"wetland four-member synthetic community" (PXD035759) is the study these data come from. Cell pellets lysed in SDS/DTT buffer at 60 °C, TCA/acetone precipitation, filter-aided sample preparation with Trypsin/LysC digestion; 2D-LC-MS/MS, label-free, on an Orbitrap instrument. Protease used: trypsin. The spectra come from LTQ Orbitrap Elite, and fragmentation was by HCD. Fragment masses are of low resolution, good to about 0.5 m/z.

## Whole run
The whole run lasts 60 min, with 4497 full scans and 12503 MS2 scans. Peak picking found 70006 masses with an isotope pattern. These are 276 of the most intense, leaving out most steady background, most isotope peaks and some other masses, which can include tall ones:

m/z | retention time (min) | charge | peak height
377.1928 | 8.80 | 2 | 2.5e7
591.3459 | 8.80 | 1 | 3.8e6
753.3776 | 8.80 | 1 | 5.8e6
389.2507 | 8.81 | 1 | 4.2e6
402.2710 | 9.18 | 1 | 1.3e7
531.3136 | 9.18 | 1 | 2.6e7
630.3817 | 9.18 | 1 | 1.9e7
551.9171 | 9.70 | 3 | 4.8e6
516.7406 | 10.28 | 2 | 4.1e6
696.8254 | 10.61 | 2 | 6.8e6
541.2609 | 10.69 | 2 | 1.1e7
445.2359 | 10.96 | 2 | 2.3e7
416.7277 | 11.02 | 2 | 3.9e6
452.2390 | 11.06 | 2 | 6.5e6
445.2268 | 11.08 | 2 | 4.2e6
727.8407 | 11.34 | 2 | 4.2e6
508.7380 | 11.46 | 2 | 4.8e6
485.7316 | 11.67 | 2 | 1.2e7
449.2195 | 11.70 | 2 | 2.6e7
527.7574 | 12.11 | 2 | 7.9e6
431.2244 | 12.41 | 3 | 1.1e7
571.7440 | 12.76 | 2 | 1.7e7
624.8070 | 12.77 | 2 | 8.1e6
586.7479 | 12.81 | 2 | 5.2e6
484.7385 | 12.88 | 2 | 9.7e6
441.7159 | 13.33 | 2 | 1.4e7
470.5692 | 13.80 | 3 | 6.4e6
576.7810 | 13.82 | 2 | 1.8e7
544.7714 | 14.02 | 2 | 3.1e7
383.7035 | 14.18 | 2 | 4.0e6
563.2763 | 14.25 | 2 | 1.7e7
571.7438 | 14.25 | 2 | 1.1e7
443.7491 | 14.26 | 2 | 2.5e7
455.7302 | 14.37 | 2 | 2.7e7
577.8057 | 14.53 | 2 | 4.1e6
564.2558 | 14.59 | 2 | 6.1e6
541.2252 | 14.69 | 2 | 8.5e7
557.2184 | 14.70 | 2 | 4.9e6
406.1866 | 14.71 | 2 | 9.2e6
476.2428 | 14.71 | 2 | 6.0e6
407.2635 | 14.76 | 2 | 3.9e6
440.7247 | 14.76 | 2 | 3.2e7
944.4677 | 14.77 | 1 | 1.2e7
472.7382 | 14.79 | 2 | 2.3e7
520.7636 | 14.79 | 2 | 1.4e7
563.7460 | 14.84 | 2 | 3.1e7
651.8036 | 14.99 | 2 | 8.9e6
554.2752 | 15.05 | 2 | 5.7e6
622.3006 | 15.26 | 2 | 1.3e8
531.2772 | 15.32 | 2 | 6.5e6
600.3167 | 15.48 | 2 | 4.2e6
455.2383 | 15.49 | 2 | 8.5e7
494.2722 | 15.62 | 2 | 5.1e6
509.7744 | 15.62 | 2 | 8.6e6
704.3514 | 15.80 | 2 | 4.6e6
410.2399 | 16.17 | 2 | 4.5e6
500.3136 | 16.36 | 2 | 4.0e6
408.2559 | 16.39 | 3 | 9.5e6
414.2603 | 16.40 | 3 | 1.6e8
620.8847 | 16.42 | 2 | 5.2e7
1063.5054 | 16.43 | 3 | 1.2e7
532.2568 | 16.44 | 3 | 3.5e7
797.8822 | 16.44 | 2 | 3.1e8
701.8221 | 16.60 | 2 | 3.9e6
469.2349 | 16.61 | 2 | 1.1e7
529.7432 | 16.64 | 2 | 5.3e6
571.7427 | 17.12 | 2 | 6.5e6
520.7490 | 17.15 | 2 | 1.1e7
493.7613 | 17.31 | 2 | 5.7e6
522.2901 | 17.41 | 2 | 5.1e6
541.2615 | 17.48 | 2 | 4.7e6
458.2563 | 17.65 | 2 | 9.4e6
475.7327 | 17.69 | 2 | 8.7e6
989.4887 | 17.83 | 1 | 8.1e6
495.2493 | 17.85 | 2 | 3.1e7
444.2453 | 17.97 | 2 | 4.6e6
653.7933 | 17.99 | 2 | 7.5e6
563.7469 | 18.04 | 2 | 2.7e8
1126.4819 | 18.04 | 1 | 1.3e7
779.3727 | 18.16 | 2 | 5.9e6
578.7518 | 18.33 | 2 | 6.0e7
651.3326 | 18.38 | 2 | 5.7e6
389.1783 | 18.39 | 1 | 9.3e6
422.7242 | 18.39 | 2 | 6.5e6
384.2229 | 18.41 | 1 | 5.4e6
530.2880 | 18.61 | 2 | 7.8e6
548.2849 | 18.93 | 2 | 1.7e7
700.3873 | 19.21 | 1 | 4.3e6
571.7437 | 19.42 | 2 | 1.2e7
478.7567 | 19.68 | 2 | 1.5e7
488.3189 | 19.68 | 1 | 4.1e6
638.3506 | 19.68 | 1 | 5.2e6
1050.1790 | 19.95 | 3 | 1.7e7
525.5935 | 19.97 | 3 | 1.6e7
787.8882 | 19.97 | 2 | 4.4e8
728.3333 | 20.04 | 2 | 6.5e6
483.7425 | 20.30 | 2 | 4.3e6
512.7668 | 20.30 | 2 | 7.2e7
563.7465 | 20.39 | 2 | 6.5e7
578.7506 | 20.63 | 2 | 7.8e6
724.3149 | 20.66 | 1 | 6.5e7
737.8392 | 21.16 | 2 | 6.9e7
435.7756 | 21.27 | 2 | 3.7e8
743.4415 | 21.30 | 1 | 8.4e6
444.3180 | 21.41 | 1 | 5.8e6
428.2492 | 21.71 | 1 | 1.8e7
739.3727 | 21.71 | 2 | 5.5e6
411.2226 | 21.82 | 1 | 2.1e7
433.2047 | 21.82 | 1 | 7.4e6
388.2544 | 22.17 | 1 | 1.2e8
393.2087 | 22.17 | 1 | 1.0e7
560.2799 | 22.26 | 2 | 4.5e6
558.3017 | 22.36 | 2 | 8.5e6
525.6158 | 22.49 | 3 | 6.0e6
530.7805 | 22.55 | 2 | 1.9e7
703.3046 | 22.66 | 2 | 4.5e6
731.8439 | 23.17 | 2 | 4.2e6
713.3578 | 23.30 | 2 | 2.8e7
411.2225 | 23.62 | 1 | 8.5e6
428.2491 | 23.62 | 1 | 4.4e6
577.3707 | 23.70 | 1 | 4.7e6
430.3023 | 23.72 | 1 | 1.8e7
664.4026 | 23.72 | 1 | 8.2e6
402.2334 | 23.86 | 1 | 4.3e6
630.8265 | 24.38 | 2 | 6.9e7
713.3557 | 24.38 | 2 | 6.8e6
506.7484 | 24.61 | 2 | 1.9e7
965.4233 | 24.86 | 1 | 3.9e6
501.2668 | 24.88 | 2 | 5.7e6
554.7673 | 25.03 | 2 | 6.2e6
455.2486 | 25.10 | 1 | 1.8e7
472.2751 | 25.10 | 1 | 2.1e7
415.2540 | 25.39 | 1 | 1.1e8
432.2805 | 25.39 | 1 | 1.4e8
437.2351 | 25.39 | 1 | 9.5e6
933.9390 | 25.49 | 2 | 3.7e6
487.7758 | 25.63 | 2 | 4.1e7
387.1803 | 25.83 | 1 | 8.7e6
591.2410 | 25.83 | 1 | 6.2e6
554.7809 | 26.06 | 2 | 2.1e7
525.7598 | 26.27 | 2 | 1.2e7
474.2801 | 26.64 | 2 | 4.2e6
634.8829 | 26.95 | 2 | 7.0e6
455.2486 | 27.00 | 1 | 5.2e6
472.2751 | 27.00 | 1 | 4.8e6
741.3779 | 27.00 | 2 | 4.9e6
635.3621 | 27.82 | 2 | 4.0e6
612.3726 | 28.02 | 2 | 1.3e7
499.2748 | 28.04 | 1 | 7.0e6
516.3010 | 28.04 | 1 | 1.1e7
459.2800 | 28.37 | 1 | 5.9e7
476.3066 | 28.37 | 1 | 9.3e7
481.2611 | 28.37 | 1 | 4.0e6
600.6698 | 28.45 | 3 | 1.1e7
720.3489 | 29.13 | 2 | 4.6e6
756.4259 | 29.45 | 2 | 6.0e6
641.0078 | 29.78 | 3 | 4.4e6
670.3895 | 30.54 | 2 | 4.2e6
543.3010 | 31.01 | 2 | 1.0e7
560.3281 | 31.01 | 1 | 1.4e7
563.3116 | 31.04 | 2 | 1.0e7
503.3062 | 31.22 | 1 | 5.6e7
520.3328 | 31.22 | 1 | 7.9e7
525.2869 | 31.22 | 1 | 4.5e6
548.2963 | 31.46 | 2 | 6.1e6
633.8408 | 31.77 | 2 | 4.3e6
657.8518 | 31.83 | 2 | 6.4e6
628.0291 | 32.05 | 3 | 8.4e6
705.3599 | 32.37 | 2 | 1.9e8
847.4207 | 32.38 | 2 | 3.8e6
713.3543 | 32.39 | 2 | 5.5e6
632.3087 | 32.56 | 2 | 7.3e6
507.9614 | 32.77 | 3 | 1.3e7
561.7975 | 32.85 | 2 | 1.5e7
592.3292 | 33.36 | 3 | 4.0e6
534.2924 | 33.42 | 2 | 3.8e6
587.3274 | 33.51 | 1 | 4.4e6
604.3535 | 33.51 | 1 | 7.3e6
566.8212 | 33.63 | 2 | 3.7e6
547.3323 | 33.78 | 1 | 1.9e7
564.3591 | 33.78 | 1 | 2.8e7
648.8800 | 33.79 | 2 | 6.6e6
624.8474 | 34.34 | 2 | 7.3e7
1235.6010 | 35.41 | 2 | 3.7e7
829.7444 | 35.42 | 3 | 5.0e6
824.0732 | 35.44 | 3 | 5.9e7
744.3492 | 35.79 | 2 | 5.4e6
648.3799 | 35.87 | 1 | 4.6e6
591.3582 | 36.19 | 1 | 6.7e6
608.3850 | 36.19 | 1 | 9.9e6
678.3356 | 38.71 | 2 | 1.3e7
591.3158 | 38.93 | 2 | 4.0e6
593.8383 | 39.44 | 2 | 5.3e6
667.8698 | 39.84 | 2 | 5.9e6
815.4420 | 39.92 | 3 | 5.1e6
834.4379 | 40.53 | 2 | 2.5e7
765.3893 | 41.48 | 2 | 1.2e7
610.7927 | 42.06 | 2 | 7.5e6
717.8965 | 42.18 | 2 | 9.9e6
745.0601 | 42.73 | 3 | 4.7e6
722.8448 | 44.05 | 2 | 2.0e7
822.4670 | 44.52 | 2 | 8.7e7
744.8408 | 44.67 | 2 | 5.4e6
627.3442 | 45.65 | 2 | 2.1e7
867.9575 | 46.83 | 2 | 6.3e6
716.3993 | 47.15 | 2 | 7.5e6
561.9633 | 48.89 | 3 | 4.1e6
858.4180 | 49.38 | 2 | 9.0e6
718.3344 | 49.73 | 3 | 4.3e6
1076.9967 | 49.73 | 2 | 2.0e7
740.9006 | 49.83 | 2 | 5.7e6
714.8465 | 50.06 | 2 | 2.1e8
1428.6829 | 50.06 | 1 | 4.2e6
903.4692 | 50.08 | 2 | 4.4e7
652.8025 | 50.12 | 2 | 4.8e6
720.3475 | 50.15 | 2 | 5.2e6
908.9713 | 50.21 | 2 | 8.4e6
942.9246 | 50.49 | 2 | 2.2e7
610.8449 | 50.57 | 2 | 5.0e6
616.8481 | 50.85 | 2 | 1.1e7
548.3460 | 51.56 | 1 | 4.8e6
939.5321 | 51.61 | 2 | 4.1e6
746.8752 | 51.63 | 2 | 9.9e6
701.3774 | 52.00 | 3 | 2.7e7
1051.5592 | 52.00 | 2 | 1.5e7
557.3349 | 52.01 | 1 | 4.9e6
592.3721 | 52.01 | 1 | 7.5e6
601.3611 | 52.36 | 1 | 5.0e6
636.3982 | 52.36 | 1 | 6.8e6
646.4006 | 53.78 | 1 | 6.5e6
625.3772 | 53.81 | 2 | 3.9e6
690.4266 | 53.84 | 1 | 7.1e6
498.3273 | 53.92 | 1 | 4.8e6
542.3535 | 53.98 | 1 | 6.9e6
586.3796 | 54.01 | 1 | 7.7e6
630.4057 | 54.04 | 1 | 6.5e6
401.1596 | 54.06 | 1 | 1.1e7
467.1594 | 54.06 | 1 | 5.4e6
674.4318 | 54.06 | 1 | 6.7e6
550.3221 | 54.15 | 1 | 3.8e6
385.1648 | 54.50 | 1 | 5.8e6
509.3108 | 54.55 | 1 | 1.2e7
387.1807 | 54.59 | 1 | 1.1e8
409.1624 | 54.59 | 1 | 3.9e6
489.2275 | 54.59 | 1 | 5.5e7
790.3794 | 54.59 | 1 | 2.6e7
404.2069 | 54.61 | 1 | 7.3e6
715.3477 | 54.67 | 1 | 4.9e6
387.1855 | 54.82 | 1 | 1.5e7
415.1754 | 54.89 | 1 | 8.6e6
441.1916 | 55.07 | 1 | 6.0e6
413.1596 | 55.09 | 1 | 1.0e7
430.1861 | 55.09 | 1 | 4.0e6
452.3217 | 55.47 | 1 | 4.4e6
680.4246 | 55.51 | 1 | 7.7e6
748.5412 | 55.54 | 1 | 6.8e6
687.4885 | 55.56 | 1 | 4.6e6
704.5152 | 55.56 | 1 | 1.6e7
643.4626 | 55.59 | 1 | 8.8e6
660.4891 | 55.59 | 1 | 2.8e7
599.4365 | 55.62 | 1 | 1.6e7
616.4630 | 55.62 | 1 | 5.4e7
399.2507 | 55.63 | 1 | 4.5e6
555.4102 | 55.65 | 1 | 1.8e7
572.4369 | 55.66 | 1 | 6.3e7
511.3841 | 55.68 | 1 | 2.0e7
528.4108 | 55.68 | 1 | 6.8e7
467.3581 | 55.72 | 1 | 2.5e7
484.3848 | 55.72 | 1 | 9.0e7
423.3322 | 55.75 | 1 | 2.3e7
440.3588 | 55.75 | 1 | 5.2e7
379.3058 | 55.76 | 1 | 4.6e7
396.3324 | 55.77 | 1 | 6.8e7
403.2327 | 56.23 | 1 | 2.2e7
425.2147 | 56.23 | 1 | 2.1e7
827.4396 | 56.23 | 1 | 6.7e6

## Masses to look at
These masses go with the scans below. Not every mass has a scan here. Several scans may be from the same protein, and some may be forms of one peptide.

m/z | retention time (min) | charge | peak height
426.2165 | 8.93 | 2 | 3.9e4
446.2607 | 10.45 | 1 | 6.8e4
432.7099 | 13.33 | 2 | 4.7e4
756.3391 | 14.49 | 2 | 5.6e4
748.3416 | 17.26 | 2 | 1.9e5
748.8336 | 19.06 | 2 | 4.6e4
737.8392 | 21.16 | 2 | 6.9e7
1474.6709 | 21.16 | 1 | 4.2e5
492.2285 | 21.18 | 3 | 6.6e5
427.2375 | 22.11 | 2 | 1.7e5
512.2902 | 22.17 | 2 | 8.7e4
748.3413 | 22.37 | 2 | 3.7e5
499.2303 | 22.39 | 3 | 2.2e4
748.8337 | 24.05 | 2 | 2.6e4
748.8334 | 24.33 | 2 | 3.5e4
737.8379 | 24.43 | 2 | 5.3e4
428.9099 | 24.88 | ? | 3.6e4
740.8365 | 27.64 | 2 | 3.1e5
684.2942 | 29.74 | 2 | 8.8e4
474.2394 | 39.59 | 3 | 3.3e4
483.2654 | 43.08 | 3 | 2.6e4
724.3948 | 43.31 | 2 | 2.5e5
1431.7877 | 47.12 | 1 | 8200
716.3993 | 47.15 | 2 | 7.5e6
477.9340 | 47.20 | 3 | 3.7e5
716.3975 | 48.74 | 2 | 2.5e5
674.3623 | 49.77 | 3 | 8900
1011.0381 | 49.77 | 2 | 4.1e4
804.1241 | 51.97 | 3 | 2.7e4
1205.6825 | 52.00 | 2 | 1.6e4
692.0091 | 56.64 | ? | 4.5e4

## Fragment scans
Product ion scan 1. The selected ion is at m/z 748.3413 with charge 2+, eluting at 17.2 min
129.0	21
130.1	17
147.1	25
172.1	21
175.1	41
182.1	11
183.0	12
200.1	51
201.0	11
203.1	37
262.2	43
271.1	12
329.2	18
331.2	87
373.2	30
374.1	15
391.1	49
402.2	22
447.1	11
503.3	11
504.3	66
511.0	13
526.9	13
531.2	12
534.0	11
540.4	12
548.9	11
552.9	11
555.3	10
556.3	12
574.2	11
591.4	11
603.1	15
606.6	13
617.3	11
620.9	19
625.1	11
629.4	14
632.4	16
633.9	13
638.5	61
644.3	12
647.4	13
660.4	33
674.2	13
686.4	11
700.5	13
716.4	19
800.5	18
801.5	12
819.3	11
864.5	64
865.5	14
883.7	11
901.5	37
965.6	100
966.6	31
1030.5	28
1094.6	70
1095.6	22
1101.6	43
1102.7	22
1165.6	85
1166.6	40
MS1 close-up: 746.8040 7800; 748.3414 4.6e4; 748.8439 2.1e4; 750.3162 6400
Assignments:
mz,ion
147.1,y1 +K
262.2,y2 +D
391.1,y3 +E
504.3,y4 +I
660.4,y6 +GV
864.5,y8 +GM(ox)
965.6,y9 +T
1094.6,y10 +E
1165.6,y11 +A
647.4,y12²⁺ +Q
203.1,b2 +MA
331.2,b3 +Q
402.2,b4 +A
531.2,b5 +E
632.4,b6 +T
373.2,y3-H2O
819.3,b8-NH3
175.1,a2
503.3,a5
865.5,y8 13C
966.6,y9 13C
1095.6,y10 13C
1166.6,y11 13C
Potential peptides: {"MAQAETGM(ox)GVIEDK": "99%"}
From: Aldehyde-alcohol dehydrogenase (Ccel_3198, B8I0G2)

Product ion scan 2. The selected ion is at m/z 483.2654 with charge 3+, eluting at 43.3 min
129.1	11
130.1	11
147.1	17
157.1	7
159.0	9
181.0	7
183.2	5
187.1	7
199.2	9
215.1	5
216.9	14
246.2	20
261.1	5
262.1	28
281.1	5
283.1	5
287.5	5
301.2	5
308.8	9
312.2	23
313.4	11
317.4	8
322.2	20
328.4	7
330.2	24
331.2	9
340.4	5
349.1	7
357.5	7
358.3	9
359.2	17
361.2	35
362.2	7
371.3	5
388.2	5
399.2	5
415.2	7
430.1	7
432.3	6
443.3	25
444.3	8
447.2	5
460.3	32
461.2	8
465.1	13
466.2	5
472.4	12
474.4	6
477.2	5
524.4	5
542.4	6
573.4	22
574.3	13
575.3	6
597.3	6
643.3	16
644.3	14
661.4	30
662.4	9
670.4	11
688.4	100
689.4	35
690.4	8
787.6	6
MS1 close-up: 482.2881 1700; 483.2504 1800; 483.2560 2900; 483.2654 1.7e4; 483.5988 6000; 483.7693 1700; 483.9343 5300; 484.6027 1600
Assignments:
mz,ion
147.1,y1 +K
246.2,y2 +V
359.2,y3 +L
472.4,y4 +L
573.4,y5 +T
688.4,y6 +D
787.6,y7 +V
262.1,b2 +NM(ox)
361.2,b3 +V
460.3,b4 +V
661.4,b6 +NS
129.1,y1-H2O
670.4,y6-H2O
443.3,b4-NH3
643.3,b6-H2O
322.2,b6-H2O²⁺
432.3,a4
362.2,b3 13C
444.3,b4-NH3 13C
461.2,b4 13C
662.4,b6 13C
689.4,y6 13C
Potential peptides: {"NM(ox)VVNSVDTLLVK": "99%"}
From: Aldehyde-alcohol dehydrogenase (Ccel_3198, B8I0G2)

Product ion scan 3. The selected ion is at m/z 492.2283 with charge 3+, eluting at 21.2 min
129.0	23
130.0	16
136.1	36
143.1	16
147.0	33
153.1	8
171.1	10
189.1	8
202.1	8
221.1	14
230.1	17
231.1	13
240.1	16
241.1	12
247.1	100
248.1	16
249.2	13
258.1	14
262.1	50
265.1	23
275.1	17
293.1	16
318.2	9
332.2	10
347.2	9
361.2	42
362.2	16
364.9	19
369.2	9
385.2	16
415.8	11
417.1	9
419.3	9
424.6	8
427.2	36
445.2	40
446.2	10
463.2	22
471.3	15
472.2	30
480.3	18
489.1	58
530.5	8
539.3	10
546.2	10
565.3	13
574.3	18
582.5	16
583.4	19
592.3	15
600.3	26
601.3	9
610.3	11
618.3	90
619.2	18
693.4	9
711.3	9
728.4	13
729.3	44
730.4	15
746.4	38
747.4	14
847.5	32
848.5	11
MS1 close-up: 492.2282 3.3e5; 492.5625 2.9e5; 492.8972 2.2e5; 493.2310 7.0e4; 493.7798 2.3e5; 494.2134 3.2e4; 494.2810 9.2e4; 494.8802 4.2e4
Assignments:
mz,ion
147.0,y1 +K
262.1,y2 +D
361.2,y3 +V
489.1,y4 +Q
618.3,y5 +E
746.4,y6 +Q
847.5,y7 +T
592.3,y10²⁺ +STF
293.1,b2 +EY
729.3,b6
471.3,y4-H2O
472.2,y4-NH3
275.1,b2-H2O
463.2,b4-H2O
610.3,b5-H2O
711.3,b6-H2O
265.1,a2
600.3,y5-H2O or a5
136.1,Y immonium
619.2,y5 13C
730.4,b6 13C
747.4,y6 13C
848.5,y7 13C
Potential peptides: {"EYSTFTQEQVDK": "99%"}
From: Aldehyde-alcohol dehydrogenase (Ccel_3198, B8I0G2)

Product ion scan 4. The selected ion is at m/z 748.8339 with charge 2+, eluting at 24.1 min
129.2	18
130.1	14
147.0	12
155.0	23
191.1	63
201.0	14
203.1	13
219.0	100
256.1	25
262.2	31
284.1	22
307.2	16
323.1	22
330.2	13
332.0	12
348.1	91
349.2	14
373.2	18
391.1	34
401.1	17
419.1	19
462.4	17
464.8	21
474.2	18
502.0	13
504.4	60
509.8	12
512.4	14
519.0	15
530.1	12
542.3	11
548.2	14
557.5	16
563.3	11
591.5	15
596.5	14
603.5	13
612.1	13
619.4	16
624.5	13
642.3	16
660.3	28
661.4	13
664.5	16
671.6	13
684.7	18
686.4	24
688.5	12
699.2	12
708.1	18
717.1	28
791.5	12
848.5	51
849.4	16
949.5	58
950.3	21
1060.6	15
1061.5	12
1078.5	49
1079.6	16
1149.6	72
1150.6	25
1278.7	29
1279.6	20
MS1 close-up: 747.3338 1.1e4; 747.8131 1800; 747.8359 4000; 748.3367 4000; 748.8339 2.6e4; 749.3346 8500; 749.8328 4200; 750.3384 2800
Compared with scan 1, this peptide measures about 0.99 Da heavier. The peaks in common include that scan's y1, y2, y3, y4 and y6.
Assignments:
mz,ion
147.0,y1 +K
262.2,y2 +D
391.1,y3 +E
504.4,y4 +I
603.5,y5 +V
660.3,y6 +G
791.5,y7 +M
848.5,y8 +G
949.5,y9 +T
1078.5,y10 +E
1149.6,y11 +A
1278.7,y12 +Q(deam)
219.0,b2 +M(ox)A
348.1,b3 +Q(deam)
419.1,b4 +A
548.2,b5 +E
129.2,y1-H2O
373.2,y3-H2O
330.2,b3-H2O
401.1,b4-H2O
530.1,b5-H2O
191.1,a2
661.4,y6 13C
849.4,y8 13C
950.3,y9 13C
1079.6,y10 13C
1150.6,y11 13C
1279.6,y12 13C
Potential peptides: {"M(ox)AQ(deam)AETGMGVIEDK": "99%"}
From: Aldehyde-alcohol dehydrogenase (Ccel_3198, B8I0G2)

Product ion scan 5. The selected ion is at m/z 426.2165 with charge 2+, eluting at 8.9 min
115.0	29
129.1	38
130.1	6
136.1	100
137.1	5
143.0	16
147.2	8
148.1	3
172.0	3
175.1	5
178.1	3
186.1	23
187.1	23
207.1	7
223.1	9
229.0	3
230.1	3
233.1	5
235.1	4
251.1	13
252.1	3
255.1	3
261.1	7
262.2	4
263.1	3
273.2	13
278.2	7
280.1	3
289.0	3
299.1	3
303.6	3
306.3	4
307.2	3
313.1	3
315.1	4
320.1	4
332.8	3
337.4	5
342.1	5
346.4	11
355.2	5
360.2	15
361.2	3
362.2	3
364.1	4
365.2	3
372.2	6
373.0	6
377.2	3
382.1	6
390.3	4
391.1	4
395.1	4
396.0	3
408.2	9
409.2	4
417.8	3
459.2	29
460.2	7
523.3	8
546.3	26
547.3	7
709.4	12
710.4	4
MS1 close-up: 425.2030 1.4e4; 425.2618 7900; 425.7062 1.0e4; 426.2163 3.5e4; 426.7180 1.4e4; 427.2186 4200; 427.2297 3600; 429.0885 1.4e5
Assignments:
mz,ion
187.1,y2 +PA
372.2,y4 +GK
459.2,y5 +S
546.3,y6 +S
709.4,y7 +Y
143.0,b2 +AA
306.3,b3 +Y
346.4,y7-H2O²⁺
115.0,a2
278.2,a3
136.1,Y immonium
460.2,y5 13C
547.3,y6 13C
710.4,y7 13C
Potential peptides: {"AAYSSGKPA": "99%"}
From: Aldehyde-alcohol dehydrogenase (Ccel_3198, B8I0G2)

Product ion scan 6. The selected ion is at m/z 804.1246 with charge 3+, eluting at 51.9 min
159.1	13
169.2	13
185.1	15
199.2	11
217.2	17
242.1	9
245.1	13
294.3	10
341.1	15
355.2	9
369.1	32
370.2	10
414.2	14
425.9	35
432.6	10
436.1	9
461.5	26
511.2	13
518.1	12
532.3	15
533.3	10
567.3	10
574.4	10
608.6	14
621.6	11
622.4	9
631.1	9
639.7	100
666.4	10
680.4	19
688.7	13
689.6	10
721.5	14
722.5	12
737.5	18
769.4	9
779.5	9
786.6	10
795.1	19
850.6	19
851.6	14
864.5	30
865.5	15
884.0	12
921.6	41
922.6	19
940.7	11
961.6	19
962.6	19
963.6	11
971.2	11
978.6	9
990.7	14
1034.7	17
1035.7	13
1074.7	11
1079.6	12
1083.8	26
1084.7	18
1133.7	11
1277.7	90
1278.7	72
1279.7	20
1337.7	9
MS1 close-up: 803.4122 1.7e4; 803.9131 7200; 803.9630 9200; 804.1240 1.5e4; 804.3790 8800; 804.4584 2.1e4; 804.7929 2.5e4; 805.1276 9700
Assignments:
mz,ion
294.3,y2 +FK
666.4,y6
864.5,y8 +PT
978.6,y9 +N
1079.6,y10 +T
1277.7,y12 +PT
639.7,y12²⁺
185.1,b2 +IA
680.4,b7
779.5,b8 +V
850.6,b9 +A
425.9,b9²⁺
921.6,b10 +A
1034.7,b11 +I
1133.7,b12 +V
961.6,y9-NH3
865.5,y8 13C
922.6,b10 13C
1035.7,b11 13C
1278.7,y12 13C
Potential peptides: {"IAEPLGVVAAIVPTTNPTSTAIFK": "99%"}
From: Aldehyde-alcohol dehydrogenase (Ccel_3198, B8I0G2)

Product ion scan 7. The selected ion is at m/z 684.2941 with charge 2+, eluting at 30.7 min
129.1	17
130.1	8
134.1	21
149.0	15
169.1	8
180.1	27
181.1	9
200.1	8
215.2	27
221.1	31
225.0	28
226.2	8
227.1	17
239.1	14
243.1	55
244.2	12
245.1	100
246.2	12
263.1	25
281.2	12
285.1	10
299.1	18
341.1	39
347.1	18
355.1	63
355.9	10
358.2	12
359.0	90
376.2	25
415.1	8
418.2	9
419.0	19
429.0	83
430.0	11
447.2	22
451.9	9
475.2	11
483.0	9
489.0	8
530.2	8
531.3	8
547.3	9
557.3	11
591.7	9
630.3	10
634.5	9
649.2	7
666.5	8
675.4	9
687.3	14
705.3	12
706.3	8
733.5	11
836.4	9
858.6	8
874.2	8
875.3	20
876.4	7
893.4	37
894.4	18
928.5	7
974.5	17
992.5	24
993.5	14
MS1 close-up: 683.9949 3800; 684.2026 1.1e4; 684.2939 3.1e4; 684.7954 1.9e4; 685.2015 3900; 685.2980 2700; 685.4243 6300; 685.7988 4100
Relative to scan 1, the neutral mass is about 128.09 Da lighter. Moved by the same mass: that scan's y2 to 134.1 (y1 here), y3 to 263.1 (y2 here), y4 to 376.2 (y3 here).
Assignments:
mz,ion
134.1,y1 +D
263.1,y2 +E
376.2,y3 +I
475.2,y4 +V
347.1,b3 +M(ox)AQ
418.2,b4 +A
547.3,b5 +E
705.3,b7 +TG
836.4,b8 +M
893.4,b9 +G
992.5,b10 +V
245.1,y2-H2O
358.2,y3-H2O
530.2,b5-NH3
630.3,b6-H2O
687.3,b7-H2O
875.3,b9-H2O
974.5,b10-H2O
675.4,parent-H2O²⁺
894.4,b9 13C
993.5,b10 13C
Potential peptides: {"M(ox)AQAETGMGVIED": "99%"}
From: Aldehyde-alcohol dehydrogenase (Ccel_3198, B8I0G2)

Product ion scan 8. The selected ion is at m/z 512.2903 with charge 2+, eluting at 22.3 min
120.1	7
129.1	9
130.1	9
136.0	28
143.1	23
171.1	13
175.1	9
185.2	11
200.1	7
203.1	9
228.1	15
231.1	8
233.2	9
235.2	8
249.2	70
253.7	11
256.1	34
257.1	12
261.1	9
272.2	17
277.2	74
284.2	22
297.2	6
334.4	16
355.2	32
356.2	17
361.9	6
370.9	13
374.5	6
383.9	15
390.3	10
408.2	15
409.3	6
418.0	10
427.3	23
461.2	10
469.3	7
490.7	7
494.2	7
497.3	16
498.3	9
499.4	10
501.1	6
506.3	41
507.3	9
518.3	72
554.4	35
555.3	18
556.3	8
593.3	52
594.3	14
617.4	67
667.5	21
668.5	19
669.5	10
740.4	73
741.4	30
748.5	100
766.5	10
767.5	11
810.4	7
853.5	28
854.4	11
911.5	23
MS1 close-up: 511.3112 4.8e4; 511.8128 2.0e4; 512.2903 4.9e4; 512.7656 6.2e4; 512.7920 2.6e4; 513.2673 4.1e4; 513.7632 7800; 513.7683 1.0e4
Assignments:
mz,ion
175.1,y1 +R
272.2,y2 +P
409.3,y3 +H
506.3,y4 +P
253.7,y4²⁺
593.3,y5 +S
297.2,y5²⁺
740.4,y6 +F
370.9,y6²⁺
853.5,y7 +I
427.3,y7²⁺
171.1,b2 +GI
284.2,b3 +I
518.3,b5 +FS
361.9,y6-H2O²⁺
143.1,a2
256.1,a3
120.1,F immonium
507.3,y4 13C
594.3,y5 13C
741.4,y6 13C
854.4,y7 13C
Potential peptides: {"GIIFSPHPR": "99%"}
From: Aldehyde-alcohol dehydrogenase (Ccel_3198, B8I0G2)

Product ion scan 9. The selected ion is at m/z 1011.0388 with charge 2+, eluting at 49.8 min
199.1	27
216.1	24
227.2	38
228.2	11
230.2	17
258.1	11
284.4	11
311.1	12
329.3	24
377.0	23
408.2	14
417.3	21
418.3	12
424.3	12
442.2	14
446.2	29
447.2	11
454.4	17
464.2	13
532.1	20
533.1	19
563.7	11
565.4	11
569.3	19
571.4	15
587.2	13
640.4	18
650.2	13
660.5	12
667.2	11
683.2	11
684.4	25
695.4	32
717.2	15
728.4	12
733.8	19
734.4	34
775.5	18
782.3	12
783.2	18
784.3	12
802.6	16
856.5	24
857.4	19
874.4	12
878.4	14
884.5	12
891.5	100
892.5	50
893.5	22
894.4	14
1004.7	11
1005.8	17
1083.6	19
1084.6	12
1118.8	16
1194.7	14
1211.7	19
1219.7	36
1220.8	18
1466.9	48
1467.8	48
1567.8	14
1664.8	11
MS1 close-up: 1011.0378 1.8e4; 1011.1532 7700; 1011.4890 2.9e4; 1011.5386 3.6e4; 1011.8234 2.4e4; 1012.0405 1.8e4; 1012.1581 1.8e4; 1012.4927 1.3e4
Assignments:
mz,ion
408.2,y3 +NFK
571.4,y4 +Y
684.4,y5 +L
856.5,y7 +GD
1083.6,y10 +GGI
1211.7,y11 +Q
1466.9,y14 +PSA
1567.8,y15 +T
227.2,b2 +IL
454.4,b4 +IN
1194.7,y11-NH3
199.1,a2
1084.6,y10 13C
1467.8,y14 13C
Potential peptides: {"ILINTPSAQGGIGDLYNFK": "99%"}
From: Aldehyde-alcohol dehydrogenase (Ccel_3198, B8I0G2)

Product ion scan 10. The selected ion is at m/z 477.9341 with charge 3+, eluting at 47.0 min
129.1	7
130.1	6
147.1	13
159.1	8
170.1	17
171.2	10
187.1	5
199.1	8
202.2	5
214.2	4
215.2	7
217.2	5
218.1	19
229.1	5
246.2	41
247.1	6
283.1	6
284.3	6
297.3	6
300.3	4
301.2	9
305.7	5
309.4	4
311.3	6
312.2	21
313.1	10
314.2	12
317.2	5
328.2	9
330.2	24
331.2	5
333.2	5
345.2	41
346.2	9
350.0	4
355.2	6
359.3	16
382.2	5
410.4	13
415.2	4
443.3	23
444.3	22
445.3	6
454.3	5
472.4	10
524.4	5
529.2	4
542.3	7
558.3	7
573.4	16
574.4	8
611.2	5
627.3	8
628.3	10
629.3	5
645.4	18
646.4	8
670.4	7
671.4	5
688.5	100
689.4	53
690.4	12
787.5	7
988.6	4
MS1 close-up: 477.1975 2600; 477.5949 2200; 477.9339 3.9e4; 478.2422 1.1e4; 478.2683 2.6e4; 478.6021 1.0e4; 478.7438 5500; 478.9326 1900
Relative to scan 2, the neutral mass is about 15.99 Da lighter. Shared peaks include that scan's y1, y3, y4, y5, y6 and y7. Moved by the same mass: that scan's b3 to 345.2, b6 to 645.4.
Assignments:
mz,ion
147.1,y1 +K
359.3,y3 +LV
472.4,y4 +L
573.4,y5 +T
688.5,y6 +D
787.5,y7 +V
988.6,y9 +NS
345.2,b3 +NMV
558.3,b5 +VN
645.4,b6 +S
670.4,y6-H2O
328.2,b3-NH3
627.3,b6-H2O
628.3,b6-NH3
314.2,b6-H2O²⁺
218.1,a2
317.2,a3
246.2,b2 or y2
574.4,y5 13C
629.3,b6-NH3 13C
646.4,b6 13C
689.4,y6 13C
Potential peptides: {"NMVVNSVDTLLVK": "99%"}
From: Aldehyde-alcohol dehydrogenase (Ccel_3198, B8I0G2)

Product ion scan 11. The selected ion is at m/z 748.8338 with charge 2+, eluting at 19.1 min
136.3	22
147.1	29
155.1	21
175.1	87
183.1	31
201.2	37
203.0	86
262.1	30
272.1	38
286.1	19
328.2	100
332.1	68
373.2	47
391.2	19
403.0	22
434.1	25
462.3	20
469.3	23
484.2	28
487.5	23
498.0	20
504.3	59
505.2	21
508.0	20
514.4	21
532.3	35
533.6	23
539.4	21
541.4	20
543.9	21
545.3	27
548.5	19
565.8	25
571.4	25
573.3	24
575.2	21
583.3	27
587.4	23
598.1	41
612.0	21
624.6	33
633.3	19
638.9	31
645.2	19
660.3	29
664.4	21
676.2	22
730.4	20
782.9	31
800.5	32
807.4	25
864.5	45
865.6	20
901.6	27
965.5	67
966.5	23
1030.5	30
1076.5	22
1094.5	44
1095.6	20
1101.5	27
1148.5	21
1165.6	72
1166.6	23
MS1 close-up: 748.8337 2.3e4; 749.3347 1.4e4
Same precursor as scan 4, but 5 min earlier. A modification may sit on another residue here, which would move the fragments between the two sites. The peaks in common include scan 4's y1, y2, y3, y4 and y6.
Assignments:
mz,ion
147.1,y1 +K
262.1,y2 +D
391.2,y3 +E
504.3,y4 +I
660.3,y6 +GV
807.4,y7 +M(ox)
864.5,y8 +G
965.5,y9 +T
1094.5,y10 +E
1165.6,y11 +A
583.3,y11²⁺
203.0,b2 +MA
332.1,b3 +Q(deam)
403.0,b4 +A
532.3,b5 +E
633.3,b6 +T
373.2,y3-H2O
1076.5,y10-H2O
1148.5,y11-NH3
175.1,a2
505.2,y4 13C
865.6,y8 13C
966.5,y9 13C
1095.6,y10 13C
1166.6,y11 13C
Potential peptides: {"MAQ(deam)AETGM(ox)GVIEDK": "99%"}
From: Aldehyde-alcohol dehydrogenase (Ccel_3198, B8I0G2)

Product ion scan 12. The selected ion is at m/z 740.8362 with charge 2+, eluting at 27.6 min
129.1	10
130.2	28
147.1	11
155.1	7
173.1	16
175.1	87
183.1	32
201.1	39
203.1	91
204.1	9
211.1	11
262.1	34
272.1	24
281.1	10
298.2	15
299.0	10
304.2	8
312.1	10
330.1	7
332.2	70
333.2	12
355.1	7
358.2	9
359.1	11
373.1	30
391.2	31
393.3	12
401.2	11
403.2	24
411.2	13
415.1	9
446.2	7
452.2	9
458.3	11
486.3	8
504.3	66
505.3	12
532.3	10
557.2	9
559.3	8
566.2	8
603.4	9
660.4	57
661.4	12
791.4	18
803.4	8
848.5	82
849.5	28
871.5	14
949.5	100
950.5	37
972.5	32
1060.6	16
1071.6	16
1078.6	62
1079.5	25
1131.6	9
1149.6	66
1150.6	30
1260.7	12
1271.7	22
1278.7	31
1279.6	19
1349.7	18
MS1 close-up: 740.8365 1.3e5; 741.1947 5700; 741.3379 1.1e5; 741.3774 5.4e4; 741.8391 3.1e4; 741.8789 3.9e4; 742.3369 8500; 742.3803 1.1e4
Compared with scan 11, this peptide measures about 16.00 Da lighter. Recurring here: scan 11's b3, b4, b5, y1, y2, y3, y4 and y6. Shifted by that mass: scan 11's y7 to 791.4, y8 to 848.5, y9 to 949.5, y10 to 1078.6, y11 to 1149.6.
Assignments:
mz,ion
147.1,y1 +K
262.1,y2 +D
391.2,y3 +E
504.3,y4 +I
603.4,y5 +V
660.4,y6 +G
791.4,y7 +M
848.5,y8 +G
949.5,y9 +T
1078.6,y10 +E
1149.6,y11 +A
1278.7,y12 +Q(deam)
1349.7,y13 +A
203.1,b2 +MA
332.2,b3 +Q(deam)
403.2,b4 +A
532.3,b5 +E
129.1,y1-H2O
130.2,y1-NH3
486.3,y4-H2O
1060.6,y10-H2O
1131.6,y11-H2O
1260.7,y12-H2O
803.4,b8-H2O
175.1,a2
304.2,a3
505.3,y4 13C
661.4,y6 13C
849.5,y8 13C
950.5,y9 13C
1079.5,y10 13C
1150.6,y11 13C
1279.6,y12 13C
Potential peptides: {"MAQ(deam)AETGMGVIEDK": "99%"}
From: Aldehyde-alcohol dehydrogenase (Ccel_3198, B8I0G2)

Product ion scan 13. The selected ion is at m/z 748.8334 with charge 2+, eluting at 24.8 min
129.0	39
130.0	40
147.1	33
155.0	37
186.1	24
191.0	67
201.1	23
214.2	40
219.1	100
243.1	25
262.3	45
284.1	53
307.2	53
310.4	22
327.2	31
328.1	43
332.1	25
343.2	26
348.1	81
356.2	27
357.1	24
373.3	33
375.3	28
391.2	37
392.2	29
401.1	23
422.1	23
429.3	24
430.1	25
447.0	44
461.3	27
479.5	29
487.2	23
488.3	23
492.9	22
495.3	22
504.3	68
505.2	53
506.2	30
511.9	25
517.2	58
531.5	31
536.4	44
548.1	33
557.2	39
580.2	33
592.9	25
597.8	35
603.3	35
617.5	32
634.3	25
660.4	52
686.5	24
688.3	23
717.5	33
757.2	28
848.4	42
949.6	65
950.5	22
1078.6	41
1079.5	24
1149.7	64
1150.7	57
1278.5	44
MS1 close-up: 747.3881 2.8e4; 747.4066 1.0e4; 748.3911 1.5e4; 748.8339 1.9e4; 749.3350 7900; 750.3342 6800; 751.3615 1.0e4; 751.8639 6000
Same precursor as scan 11, but 6 min later. A modification may sit on another residue here, which would move the fragments between the two sites. Recurring here: scan 11's y1, y2, y3, y4 and y6.
Assignments:
mz,ion
147.1,y1 +K
262.3,y2 +D
391.2,y3 +E
504.3,y4 +I
603.3,y5 +V
660.4,y6 +G
848.4,y8 +GM
949.6,y9 +T
1078.6,y10 +E
1149.7,y11 +A
1278.5,y12 +Q(deam)
219.1,b2 +M(ox)A
348.1,b3 +Q(deam)
548.1,b5 +AE
129.0,y1-H2O
487.2,y4-NH3
201.1,b2-H2O
401.1,b4-H2O
688.3,b7-H2O
191.0,a2
950.5,y9 13C
1079.5,y10 13C
1150.7,y11 13C
Potential peptides: {"M(ox)AQ(deam)AETGMGVIEDK": "99%"}
From: Aldehyde-alcohol dehydrogenase (Ccel_3198, B8I0G2)

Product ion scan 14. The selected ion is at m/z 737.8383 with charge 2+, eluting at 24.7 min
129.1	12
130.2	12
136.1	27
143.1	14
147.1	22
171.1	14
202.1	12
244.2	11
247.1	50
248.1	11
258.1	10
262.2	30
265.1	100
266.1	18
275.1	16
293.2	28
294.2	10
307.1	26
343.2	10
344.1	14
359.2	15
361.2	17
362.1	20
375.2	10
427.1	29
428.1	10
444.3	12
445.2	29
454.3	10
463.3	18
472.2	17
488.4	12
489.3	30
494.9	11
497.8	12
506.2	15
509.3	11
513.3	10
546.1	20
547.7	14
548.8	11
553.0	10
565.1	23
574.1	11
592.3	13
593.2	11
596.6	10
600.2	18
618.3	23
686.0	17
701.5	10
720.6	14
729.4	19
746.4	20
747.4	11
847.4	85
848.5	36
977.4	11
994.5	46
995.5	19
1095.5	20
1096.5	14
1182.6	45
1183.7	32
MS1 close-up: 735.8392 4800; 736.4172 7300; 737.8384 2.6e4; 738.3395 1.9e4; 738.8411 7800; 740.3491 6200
The same neutral mass as scan 3, at another charge, but 4 min later. The peaks in common include scan 3's b2, y1, y2, y3, y4, y5, y6 and y7.
Assignments:
mz,ion
147.1,y1 +K
262.2,y2 +D
361.2,y3 +V
489.3,y4 +Q
618.3,y5 +E
746.4,y6 +Q
847.4,y7 +T
994.5,y8 +F
497.8,y8²⁺
1095.5,y9 +T
1182.6,y10 +S
293.2,b2 +EY
129.1,y1-H2O
343.2,y3-H2O
472.2,y4-NH3
275.1,b2-H2O
362.1,b3-H2O
463.3,b4-H2O
265.1,a2
136.1,Y immonium
747.4,y6 13C
848.5,y7 13C
995.5,y8 13C
1183.7,y10 13C
Potential peptides: {"EYSTFTQEQVDK": "99%"}
From: Aldehyde-alcohol dehydrogenase (Ccel_3198, B8I0G2)

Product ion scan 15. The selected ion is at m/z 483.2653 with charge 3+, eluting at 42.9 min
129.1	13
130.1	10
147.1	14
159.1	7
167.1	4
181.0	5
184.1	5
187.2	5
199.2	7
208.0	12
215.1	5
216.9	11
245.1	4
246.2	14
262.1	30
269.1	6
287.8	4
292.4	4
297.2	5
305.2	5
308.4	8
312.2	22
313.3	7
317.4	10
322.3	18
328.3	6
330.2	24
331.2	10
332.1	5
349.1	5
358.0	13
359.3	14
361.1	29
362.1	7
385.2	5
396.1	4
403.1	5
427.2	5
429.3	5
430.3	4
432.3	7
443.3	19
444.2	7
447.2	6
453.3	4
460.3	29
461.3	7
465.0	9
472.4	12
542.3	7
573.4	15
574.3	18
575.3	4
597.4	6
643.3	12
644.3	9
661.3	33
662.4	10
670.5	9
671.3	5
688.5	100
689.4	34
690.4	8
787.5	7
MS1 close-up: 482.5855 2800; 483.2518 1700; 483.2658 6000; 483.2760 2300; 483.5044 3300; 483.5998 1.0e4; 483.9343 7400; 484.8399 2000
Same precursor as scan 2 and at about the same time. Shared peaks include scan 2's b6, y1, y2, y3, y4, y5, y6 and y7.
Assignments:
mz,ion
147.1,y1 +K
246.2,y2 +V
359.3,y3 +L
472.4,y4 +L
573.4,y5 +T
688.5,y6 +D
787.5,y7 +V
262.1,b2 +NM(ox)
361.1,b3 +V
460.3,b4 +V
574.3,b5 +N
661.3,b6 +S
129.1,y1-H2O
670.5,y6-H2O
245.1,b2-NH3
443.3,b4-NH3
643.3,b6-H2O
322.3,b6-H2O²⁺
362.1,b3 13C
444.2,b4-NH3 13C
461.3,b4 13C
575.3,b5 13C
662.4,b6 13C
689.4,y6 13C
Potential peptides: {"NM(ox)VVNSVDTLLVK": "99%"}
From: Aldehyde-alcohol dehydrogenase (Ccel_3198, B8I0G2)

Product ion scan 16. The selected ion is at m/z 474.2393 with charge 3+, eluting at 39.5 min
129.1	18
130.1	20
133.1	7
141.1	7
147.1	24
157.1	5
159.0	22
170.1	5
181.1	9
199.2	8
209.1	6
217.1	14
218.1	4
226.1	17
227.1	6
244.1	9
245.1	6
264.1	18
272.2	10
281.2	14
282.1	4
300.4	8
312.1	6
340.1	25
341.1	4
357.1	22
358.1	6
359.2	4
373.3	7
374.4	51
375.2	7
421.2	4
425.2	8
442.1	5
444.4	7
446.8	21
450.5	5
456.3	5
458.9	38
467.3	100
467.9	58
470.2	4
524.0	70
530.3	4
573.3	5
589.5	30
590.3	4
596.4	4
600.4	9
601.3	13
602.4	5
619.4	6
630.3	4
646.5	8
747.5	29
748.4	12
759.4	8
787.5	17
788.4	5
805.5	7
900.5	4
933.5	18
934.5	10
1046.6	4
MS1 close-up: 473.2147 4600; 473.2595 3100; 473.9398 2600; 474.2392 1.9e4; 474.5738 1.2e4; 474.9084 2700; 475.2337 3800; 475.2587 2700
Assignments:
mz,ion
147.1,y1 +K
373.3,y3 +PE
444.4,y4 +A
600.4,y5 +R
747.5,y6 +F
374.4,y6²⁺
933.5,y7 +W
467.3,y7²⁺
1046.6,y8 +L
524.0,y8²⁺
589.5,y9²⁺ +M
646.5,y10²⁺ +N
244.1,b2 +EN
573.3,b9²⁺
129.1,y1-H2O
130.1,y1-NH3
226.1,b2-H2O
357.1,b3-H2O
470.2,b4-H2O
159.0,W immonium
748.4,y6 13C
934.5,y7 13C
Potential peptides: {"ENMLWFRAPEK": "99%"}
From: Aldehyde-alcohol dehydrogenase (Ccel_3198, B8I0G2)

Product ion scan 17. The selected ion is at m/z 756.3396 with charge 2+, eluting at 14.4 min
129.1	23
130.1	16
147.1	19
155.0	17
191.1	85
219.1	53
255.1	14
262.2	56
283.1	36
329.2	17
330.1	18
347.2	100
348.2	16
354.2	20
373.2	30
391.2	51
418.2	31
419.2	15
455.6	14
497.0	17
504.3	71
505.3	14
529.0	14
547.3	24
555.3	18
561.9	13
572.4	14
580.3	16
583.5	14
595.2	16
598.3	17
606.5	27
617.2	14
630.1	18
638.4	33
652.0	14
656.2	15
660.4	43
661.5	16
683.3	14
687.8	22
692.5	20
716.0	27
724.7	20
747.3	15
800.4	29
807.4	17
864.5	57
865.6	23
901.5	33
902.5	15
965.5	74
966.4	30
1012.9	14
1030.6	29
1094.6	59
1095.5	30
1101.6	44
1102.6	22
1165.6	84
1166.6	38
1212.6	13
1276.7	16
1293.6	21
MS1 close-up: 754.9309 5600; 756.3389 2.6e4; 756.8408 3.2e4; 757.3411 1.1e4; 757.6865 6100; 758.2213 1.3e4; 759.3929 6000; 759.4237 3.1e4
Relative to scan 1, this peptide measures about 16.00 Da heavier. Recurring here: scan 1's y2, y3, y4, y6, y8, y9, y10 and y11. Shifted by that mass: scan 1's b2 to 219.1, b3 to 347.2, b4 to 418.2, b5 to 547.3.
Assignments:
mz,ion
147.1,y1 +K
262.2,y2 +D
391.2,y3 +E
504.3,y4 +I
660.4,y6 +GV
807.4,y7 +M(ox)
864.5,y8 +G
965.5,y9 +T
1094.6,y10 +E
1165.6,y11 +A
583.5,y11²⁺
1293.6,y12 +Q
219.1,b2 +M(ox)A
347.2,b3 +Q
418.2,b4 +A
547.3,b5 +E
129.1,y1-H2O
373.2,y3-H2O
329.2,b3-H2O
330.1,b3-NH3
191.1,a2
747.3,parent-H2O²⁺
505.3,y4 13C
661.5,y6 13C
865.6,y8 13C
966.4,y9 13C
1095.5,y10 13C
1166.6,y11 13C
Potential peptides: {"M(ox)AQAETGM(ox)GVIEDK": "99%"}
From: Aldehyde-alcohol dehydrogenase (Ccel_3198, B8I0G2)

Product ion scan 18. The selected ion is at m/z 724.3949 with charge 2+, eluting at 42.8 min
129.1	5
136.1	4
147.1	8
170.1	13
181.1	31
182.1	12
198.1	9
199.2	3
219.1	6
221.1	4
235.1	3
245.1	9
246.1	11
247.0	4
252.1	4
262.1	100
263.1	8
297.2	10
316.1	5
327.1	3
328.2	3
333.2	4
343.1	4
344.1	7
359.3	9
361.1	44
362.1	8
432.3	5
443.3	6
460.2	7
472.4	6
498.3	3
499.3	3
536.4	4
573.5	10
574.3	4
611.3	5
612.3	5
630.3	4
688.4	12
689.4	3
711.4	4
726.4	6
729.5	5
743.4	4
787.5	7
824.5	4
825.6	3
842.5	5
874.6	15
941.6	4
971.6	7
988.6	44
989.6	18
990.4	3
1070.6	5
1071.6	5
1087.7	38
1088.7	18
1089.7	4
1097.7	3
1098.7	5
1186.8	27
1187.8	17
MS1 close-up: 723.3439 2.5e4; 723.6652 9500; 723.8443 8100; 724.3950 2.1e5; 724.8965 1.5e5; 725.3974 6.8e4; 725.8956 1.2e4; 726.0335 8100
Same neutral mass as scan 2, in a different charge state and at about the same time. Shared peaks include that scan's b4, y1, y2, y3, y4, y5, y6 and y7.
Assignments:
mz,ion
147.1,y1 +K
246.1,y2 +V
359.3,y3 +L
472.4,y4 +L
573.5,y5 +T
688.4,y6 +D
787.5,y7 +V
874.6,y8 +S
988.6,y9 +N
1087.7,y10 +V
1186.8,y11 +V
262.1,b2 +NM(ox)
361.1,b3 +V
460.2,b4 +V
574.3,b5 +N
129.1,y1-H2O
971.6,y9-NH3
1070.6,y10-NH3
245.1,b2-NH3
343.1,b3-H2O
344.1,b3-NH3
443.3,b4-NH3
743.4,b7-NH3
333.2,a3
432.3,a4
362.1,b3 13C
689.4,y6 13C
989.6,y9 13C
1088.7,y10 13C
1187.8,y11 13C
Potential peptides: {"NM(ox)VVNSVDTLLVK": "99%"}
From: Aldehyde-alcohol dehydrogenase (Ccel_3198, B8I0G2)

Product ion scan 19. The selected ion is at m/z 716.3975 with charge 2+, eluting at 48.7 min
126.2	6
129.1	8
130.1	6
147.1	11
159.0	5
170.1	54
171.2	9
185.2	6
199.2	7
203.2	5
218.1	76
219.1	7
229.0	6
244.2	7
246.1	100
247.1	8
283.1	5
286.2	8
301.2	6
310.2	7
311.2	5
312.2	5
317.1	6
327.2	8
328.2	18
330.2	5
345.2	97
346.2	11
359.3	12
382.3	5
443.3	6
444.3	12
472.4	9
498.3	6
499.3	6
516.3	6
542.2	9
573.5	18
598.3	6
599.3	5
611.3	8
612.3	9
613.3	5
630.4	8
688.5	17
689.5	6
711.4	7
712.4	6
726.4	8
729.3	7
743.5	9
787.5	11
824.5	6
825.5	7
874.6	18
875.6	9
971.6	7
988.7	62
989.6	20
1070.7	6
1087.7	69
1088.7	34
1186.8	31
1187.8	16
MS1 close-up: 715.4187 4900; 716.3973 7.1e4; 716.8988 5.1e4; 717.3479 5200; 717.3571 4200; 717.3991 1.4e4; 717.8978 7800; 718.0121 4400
Same neutral mass as scan 10, at another charge, but 2 min later. The peaks in common include that scan's b3, y1, y3, y4, y5, y6, y7 and y9.
Assignments:
mz,ion
147.1,y1 +K
359.3,y3 +LV
472.4,y4 +L
573.5,y5 +T
688.5,y6 +D
787.5,y7 +V
874.6,y8 +S
988.7,y9 +N
1087.7,y10 +V
1186.8,y11 +V
246.1,b2 +NM
345.2,b3 +V
444.3,b4 +V
129.1,y1-H2O
971.6,y9-NH3
1070.7,y10-NH3
229.0,b2-NH3
327.2,b3-H2O
328.2,b3-NH3
726.4,b7-H2O
218.1,a2
317.1,a3
689.5,y6 13C
875.6,y8 13C
989.6,y9 13C
1088.7,y10 13C
1187.8,y11 13C
Potential peptides: {"NMVVNSVDTLLVK": "99%"}
From: Aldehyde-alcohol dehydrogenase (Ccel_3198, B8I0G2)

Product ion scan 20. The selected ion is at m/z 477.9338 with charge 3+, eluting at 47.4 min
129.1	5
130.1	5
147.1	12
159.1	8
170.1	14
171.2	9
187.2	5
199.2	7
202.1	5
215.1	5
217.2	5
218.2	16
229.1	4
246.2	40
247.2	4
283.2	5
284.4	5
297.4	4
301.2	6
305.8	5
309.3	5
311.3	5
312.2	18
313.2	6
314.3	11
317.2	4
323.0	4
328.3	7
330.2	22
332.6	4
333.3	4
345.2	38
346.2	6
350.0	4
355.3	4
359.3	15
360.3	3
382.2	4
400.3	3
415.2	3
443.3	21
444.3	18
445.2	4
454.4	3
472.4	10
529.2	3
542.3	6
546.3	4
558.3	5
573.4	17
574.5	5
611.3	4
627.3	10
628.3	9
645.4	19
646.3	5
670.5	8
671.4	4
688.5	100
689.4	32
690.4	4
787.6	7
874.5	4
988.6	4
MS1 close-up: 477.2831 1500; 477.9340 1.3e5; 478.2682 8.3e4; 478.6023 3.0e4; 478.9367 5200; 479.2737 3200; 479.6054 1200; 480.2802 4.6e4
Same neutral mass as scan 19, in a different charge state. The peaks in common include that scan's y1, y3, y4, y5, y6, y7, y8 and y9.
Assignments:
mz,ion
147.1,y1 +K
246.2,y2 +V
359.3,y3 +L
472.4,y4 +L
573.4,y5 +T
688.5,y6 +D
787.6,y7 +V
874.5,y8 +S
988.6,y9 +N
345.2,b3 +NMV
558.3,b5 +VN
645.4,b6 +S
129.1,y1-H2O
454.4,y4-H2O
670.5,y6-H2O
627.3,b6-H2O
314.3,b6-H2O²⁺
218.2,a2
317.2,a3
360.3,y3 13C
574.5,y5 13C
646.3,b6 13C
689.4,y6 13C
Potential peptides: {"NMVVNSVDTLLVK": "99%"}
From: Aldehyde-alcohol dehydrogenase (Ccel_3198, B8I0G2)

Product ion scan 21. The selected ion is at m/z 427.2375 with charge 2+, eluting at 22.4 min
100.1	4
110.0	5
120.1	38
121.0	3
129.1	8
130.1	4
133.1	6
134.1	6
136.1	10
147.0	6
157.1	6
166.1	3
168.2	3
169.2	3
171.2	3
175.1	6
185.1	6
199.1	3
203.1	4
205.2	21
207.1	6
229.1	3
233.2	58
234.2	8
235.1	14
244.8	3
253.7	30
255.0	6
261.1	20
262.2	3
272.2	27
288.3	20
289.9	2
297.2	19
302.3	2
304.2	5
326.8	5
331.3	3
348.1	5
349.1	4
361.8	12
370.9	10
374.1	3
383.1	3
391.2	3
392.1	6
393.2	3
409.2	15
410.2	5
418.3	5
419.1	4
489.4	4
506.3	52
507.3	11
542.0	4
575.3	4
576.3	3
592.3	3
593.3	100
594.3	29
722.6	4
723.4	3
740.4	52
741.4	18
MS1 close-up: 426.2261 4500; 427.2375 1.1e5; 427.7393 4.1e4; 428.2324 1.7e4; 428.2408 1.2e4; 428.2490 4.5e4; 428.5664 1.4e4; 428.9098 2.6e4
Compared with scan 8, this peptide measures about 170.11 Da lighter. The peaks in common include that scan's y2, y3, y4, y4²⁺, y5, y5²⁺, y6 and y6²⁺. Moved by the same mass: scan 8's b5 to 348.1 (b3 here).
Assignments:
mz,ion
175.1,y1 +R
272.2,y2 +P
409.2,y3 +H
506.3,y4 +P
253.7,y4²⁺
593.3,y5 +S
297.2,y5²⁺
740.4,y6 +F
370.9,y6²⁺
261.1,b2 +IF
348.1,b3 +S
157.1,y1-H2O
489.4,y4-NH3
575.3,y5-H2O
288.3,y5-H2O²⁺
361.8,y6-H2O²⁺
233.2,a2
110.0,H immonium
120.1,F immonium
410.2,y3 13C
507.3,y4 13C
594.3,y5 13C
741.4,y6 13C
Potential peptides: {"IFSPHPR": "99%"}
From: Aldehyde-alcohol dehydrogenase (Ccel_3198, B8I0G2)

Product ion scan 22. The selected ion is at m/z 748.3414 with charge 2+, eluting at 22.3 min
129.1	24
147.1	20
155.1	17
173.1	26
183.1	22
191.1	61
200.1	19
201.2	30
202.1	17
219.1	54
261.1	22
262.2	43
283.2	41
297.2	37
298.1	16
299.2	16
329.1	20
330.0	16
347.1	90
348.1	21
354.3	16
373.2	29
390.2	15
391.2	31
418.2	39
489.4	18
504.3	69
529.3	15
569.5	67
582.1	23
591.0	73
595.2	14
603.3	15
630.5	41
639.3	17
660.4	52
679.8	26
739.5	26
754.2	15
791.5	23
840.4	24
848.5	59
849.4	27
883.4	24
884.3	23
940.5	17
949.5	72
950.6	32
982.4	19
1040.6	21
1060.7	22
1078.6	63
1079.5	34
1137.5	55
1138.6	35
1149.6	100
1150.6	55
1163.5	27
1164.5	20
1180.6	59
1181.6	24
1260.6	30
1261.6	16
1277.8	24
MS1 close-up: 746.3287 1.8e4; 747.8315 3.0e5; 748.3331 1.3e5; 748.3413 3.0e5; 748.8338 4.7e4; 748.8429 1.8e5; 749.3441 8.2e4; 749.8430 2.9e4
Same precursor as scan 1, but 5 min later. A modification may sit on another residue here, which would move the fragments between the two sites. Recurring here: scan 1's y1, y2, y3, y4 and y6.
Assignments:
mz,ion
147.1,y1 +K
262.2,y2 +D
391.2,y3 +E
504.3,y4 +I
603.3,y5 +V
660.4,y6 +G
791.5,y7 +M
848.5,y8 +G
949.5,y9 +T
1078.6,y10 +E
1149.6,y11 +A
1277.8,y12 +Q
639.3,y12²⁺
219.1,b2 +M(ox)A
347.1,b3 +Q
418.2,b4 +A
129.1,y1-H2O
373.2,y3-H2O
1260.6,y12-NH3
329.1,b3-H2O
529.3,b5-H2O
191.1,a2
390.2,a4
739.5,parent-H2O²⁺
849.4,y8 13C
950.6,y9 13C
1079.5,y10 13C
1150.6,y11 13C
1261.6,y12-NH3 13C
Potential peptides: {"M(ox)AQAETGMGVIEDK": "99%"}
From: Aldehyde-alcohol dehydrogenase (Ccel_3198, B8I0G2)

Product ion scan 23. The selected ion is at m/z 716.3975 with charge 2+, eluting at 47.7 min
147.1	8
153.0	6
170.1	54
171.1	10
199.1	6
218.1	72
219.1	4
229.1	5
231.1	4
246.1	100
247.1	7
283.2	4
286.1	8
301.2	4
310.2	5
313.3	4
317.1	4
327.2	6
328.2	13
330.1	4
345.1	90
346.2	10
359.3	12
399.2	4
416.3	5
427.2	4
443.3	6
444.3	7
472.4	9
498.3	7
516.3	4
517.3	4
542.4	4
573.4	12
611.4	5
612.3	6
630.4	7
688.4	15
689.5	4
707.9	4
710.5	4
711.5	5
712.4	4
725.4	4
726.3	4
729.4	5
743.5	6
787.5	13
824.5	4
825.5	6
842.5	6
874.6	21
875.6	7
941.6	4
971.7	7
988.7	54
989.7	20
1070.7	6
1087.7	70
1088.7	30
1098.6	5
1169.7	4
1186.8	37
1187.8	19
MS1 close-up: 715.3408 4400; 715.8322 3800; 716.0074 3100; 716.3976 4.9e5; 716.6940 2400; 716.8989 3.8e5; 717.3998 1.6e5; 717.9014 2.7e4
The same precursor as scan 19. Shared peaks include scan 19's y4, y5, y6, y7, y8, y9, y10 and y11.
Assignments:
mz,ion
147.1,y1 +K
359.3,y3 +LV
472.4,y4 +L
573.4,y5 +T
688.4,y6 +D
787.5,y7 +V
874.6,y8 +S
988.7,y9 +N
1087.7,y10 +V
1186.8,y11 +V
345.1,b3 +NMV
444.3,b4 +V
971.7,y9-NH3
1070.7,y10-NH3
229.1,b2-NH3
327.2,b3-H2O
328.2,b3-NH3
427.2,b4-NH3
726.3,b7-H2O
218.1,a2
317.1,a3
416.3,a4
246.1,b2 or y2
689.5,y6 13C
875.6,y8 13C
989.7,y9 13C
1088.7,y10 13C
1187.8,y11 13C
Potential peptides: {"NMVVNSVDTLLVK": "99%"}
From: Aldehyde-alcohol dehydrogenase (Ccel_3198, B8I0G2)

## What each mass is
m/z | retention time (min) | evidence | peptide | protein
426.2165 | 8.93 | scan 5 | AAYSSGKPA | Aldehyde-alcohol dehydrogenase (B8I0G2)
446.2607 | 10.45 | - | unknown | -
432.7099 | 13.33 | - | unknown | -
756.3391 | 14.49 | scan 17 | M(ox)AQAETGM(ox)GVIEDK | Aldehyde-alcohol dehydrogenase (B8I0G2)
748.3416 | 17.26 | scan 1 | MAQAETGM(ox)GVIEDK | Aldehyde-alcohol dehydrogenase (B8I0G2)
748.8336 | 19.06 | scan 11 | MAQ(deam)AETGM(ox)GVIEDK | Aldehyde-alcohol dehydrogenase (B8I0G2)
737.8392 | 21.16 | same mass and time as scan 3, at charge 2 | EYSTFTQEQVDK | Aldehyde-alcohol dehydrogenase (B8I0G2)
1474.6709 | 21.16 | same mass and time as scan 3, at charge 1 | EYSTFTQEQVDK | Aldehyde-alcohol dehydrogenase (B8I0G2)
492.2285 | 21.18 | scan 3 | EYSTFTQEQVDK | Aldehyde-alcohol dehydrogenase (B8I0G2)
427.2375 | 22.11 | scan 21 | IFSPHPR | Aldehyde-alcohol dehydrogenase (B8I0G2)
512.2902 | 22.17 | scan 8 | GIIFSPHPR | Aldehyde-alcohol dehydrogenase (B8I0G2)
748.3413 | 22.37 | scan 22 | M(ox)AQAETGMGVIEDK | Aldehyde-alcohol dehydrogenase (B8I0G2)
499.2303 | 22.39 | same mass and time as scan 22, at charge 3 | M(ox)AQAETGMGVIEDK | Aldehyde-alcohol dehydrogenase (B8I0G2)
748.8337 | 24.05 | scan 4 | M(ox)AQ(deam)AETGMGVIEDK | Aldehyde-alcohol dehydrogenase (B8I0G2)
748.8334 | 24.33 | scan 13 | M(ox)AQ(deam)AETGMGVIEDK | Aldehyde-alcohol dehydrogenase (B8I0G2)
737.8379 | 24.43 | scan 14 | EYSTFTQEQVDK | Aldehyde-alcohol dehydrogenase (B8I0G2)
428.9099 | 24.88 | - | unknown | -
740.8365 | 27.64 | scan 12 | MAQ(deam)AETGMGVIEDK | Aldehyde-alcohol dehydrogenase (B8I0G2)
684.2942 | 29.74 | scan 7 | M(ox)AQAETGMGVIED | Aldehyde-alcohol dehydrogenase (B8I0G2)
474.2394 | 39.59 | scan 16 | ENMLWFRAPEK | Aldehyde-alcohol dehydrogenase (B8I0G2)
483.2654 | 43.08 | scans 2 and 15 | NM(ox)VVNSVDTLLVK | Aldehyde-alcohol dehydrogenase (B8I0G2)
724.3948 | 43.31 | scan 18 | NM(ox)VVNSVDTLLVK | Aldehyde-alcohol dehydrogenase (B8I0G2)
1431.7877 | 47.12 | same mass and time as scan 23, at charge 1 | NMVVNSVDTLLVK | Aldehyde-alcohol dehydrogenase (B8I0G2)
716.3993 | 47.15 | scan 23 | NMVVNSVDTLLVK | Aldehyde-alcohol dehydrogenase (B8I0G2)
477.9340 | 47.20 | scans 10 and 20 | NMVVNSVDTLLVK | Aldehyde-alcohol dehydrogenase (B8I0G2)
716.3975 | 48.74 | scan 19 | NMVVNSVDTLLVK | Aldehyde-alcohol dehydrogenase (B8I0G2)
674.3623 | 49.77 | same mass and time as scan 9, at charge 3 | ILINTPSAQGGIGDLYNFK | Aldehyde-alcohol dehydrogenase (B8I0G2)
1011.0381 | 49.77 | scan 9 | ILINTPSAQGGIGDLYNFK | Aldehyde-alcohol dehydrogenase (B8I0G2)
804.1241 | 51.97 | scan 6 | IAEPLGVVAAIVPTTNPTSTAIFK | Aldehyde-alcohol dehydrogenase (B8I0G2)
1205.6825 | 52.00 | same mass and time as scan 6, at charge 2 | IAEPLGVVAAIVPTTNPTSTAIFK | Aldehyde-alcohol dehydrogenase (B8I0G2)
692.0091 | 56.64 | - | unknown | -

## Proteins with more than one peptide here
- Scans 1, 2, 3, 4, 5, 6, 7, 8, 9, 10, 11, 12, 13, 14, 15, 16, 17, 18, 19, 20, 21, 22 and 23: 10 peptides of Aldehyde-alcohol dehydrogenase (Ccel_3198, B8I0G2). These scans cover residues 5-17, 27-38, 57-70, 105-128, 138-146, 204-212, 397-415 and 452-462 of its 867 residues.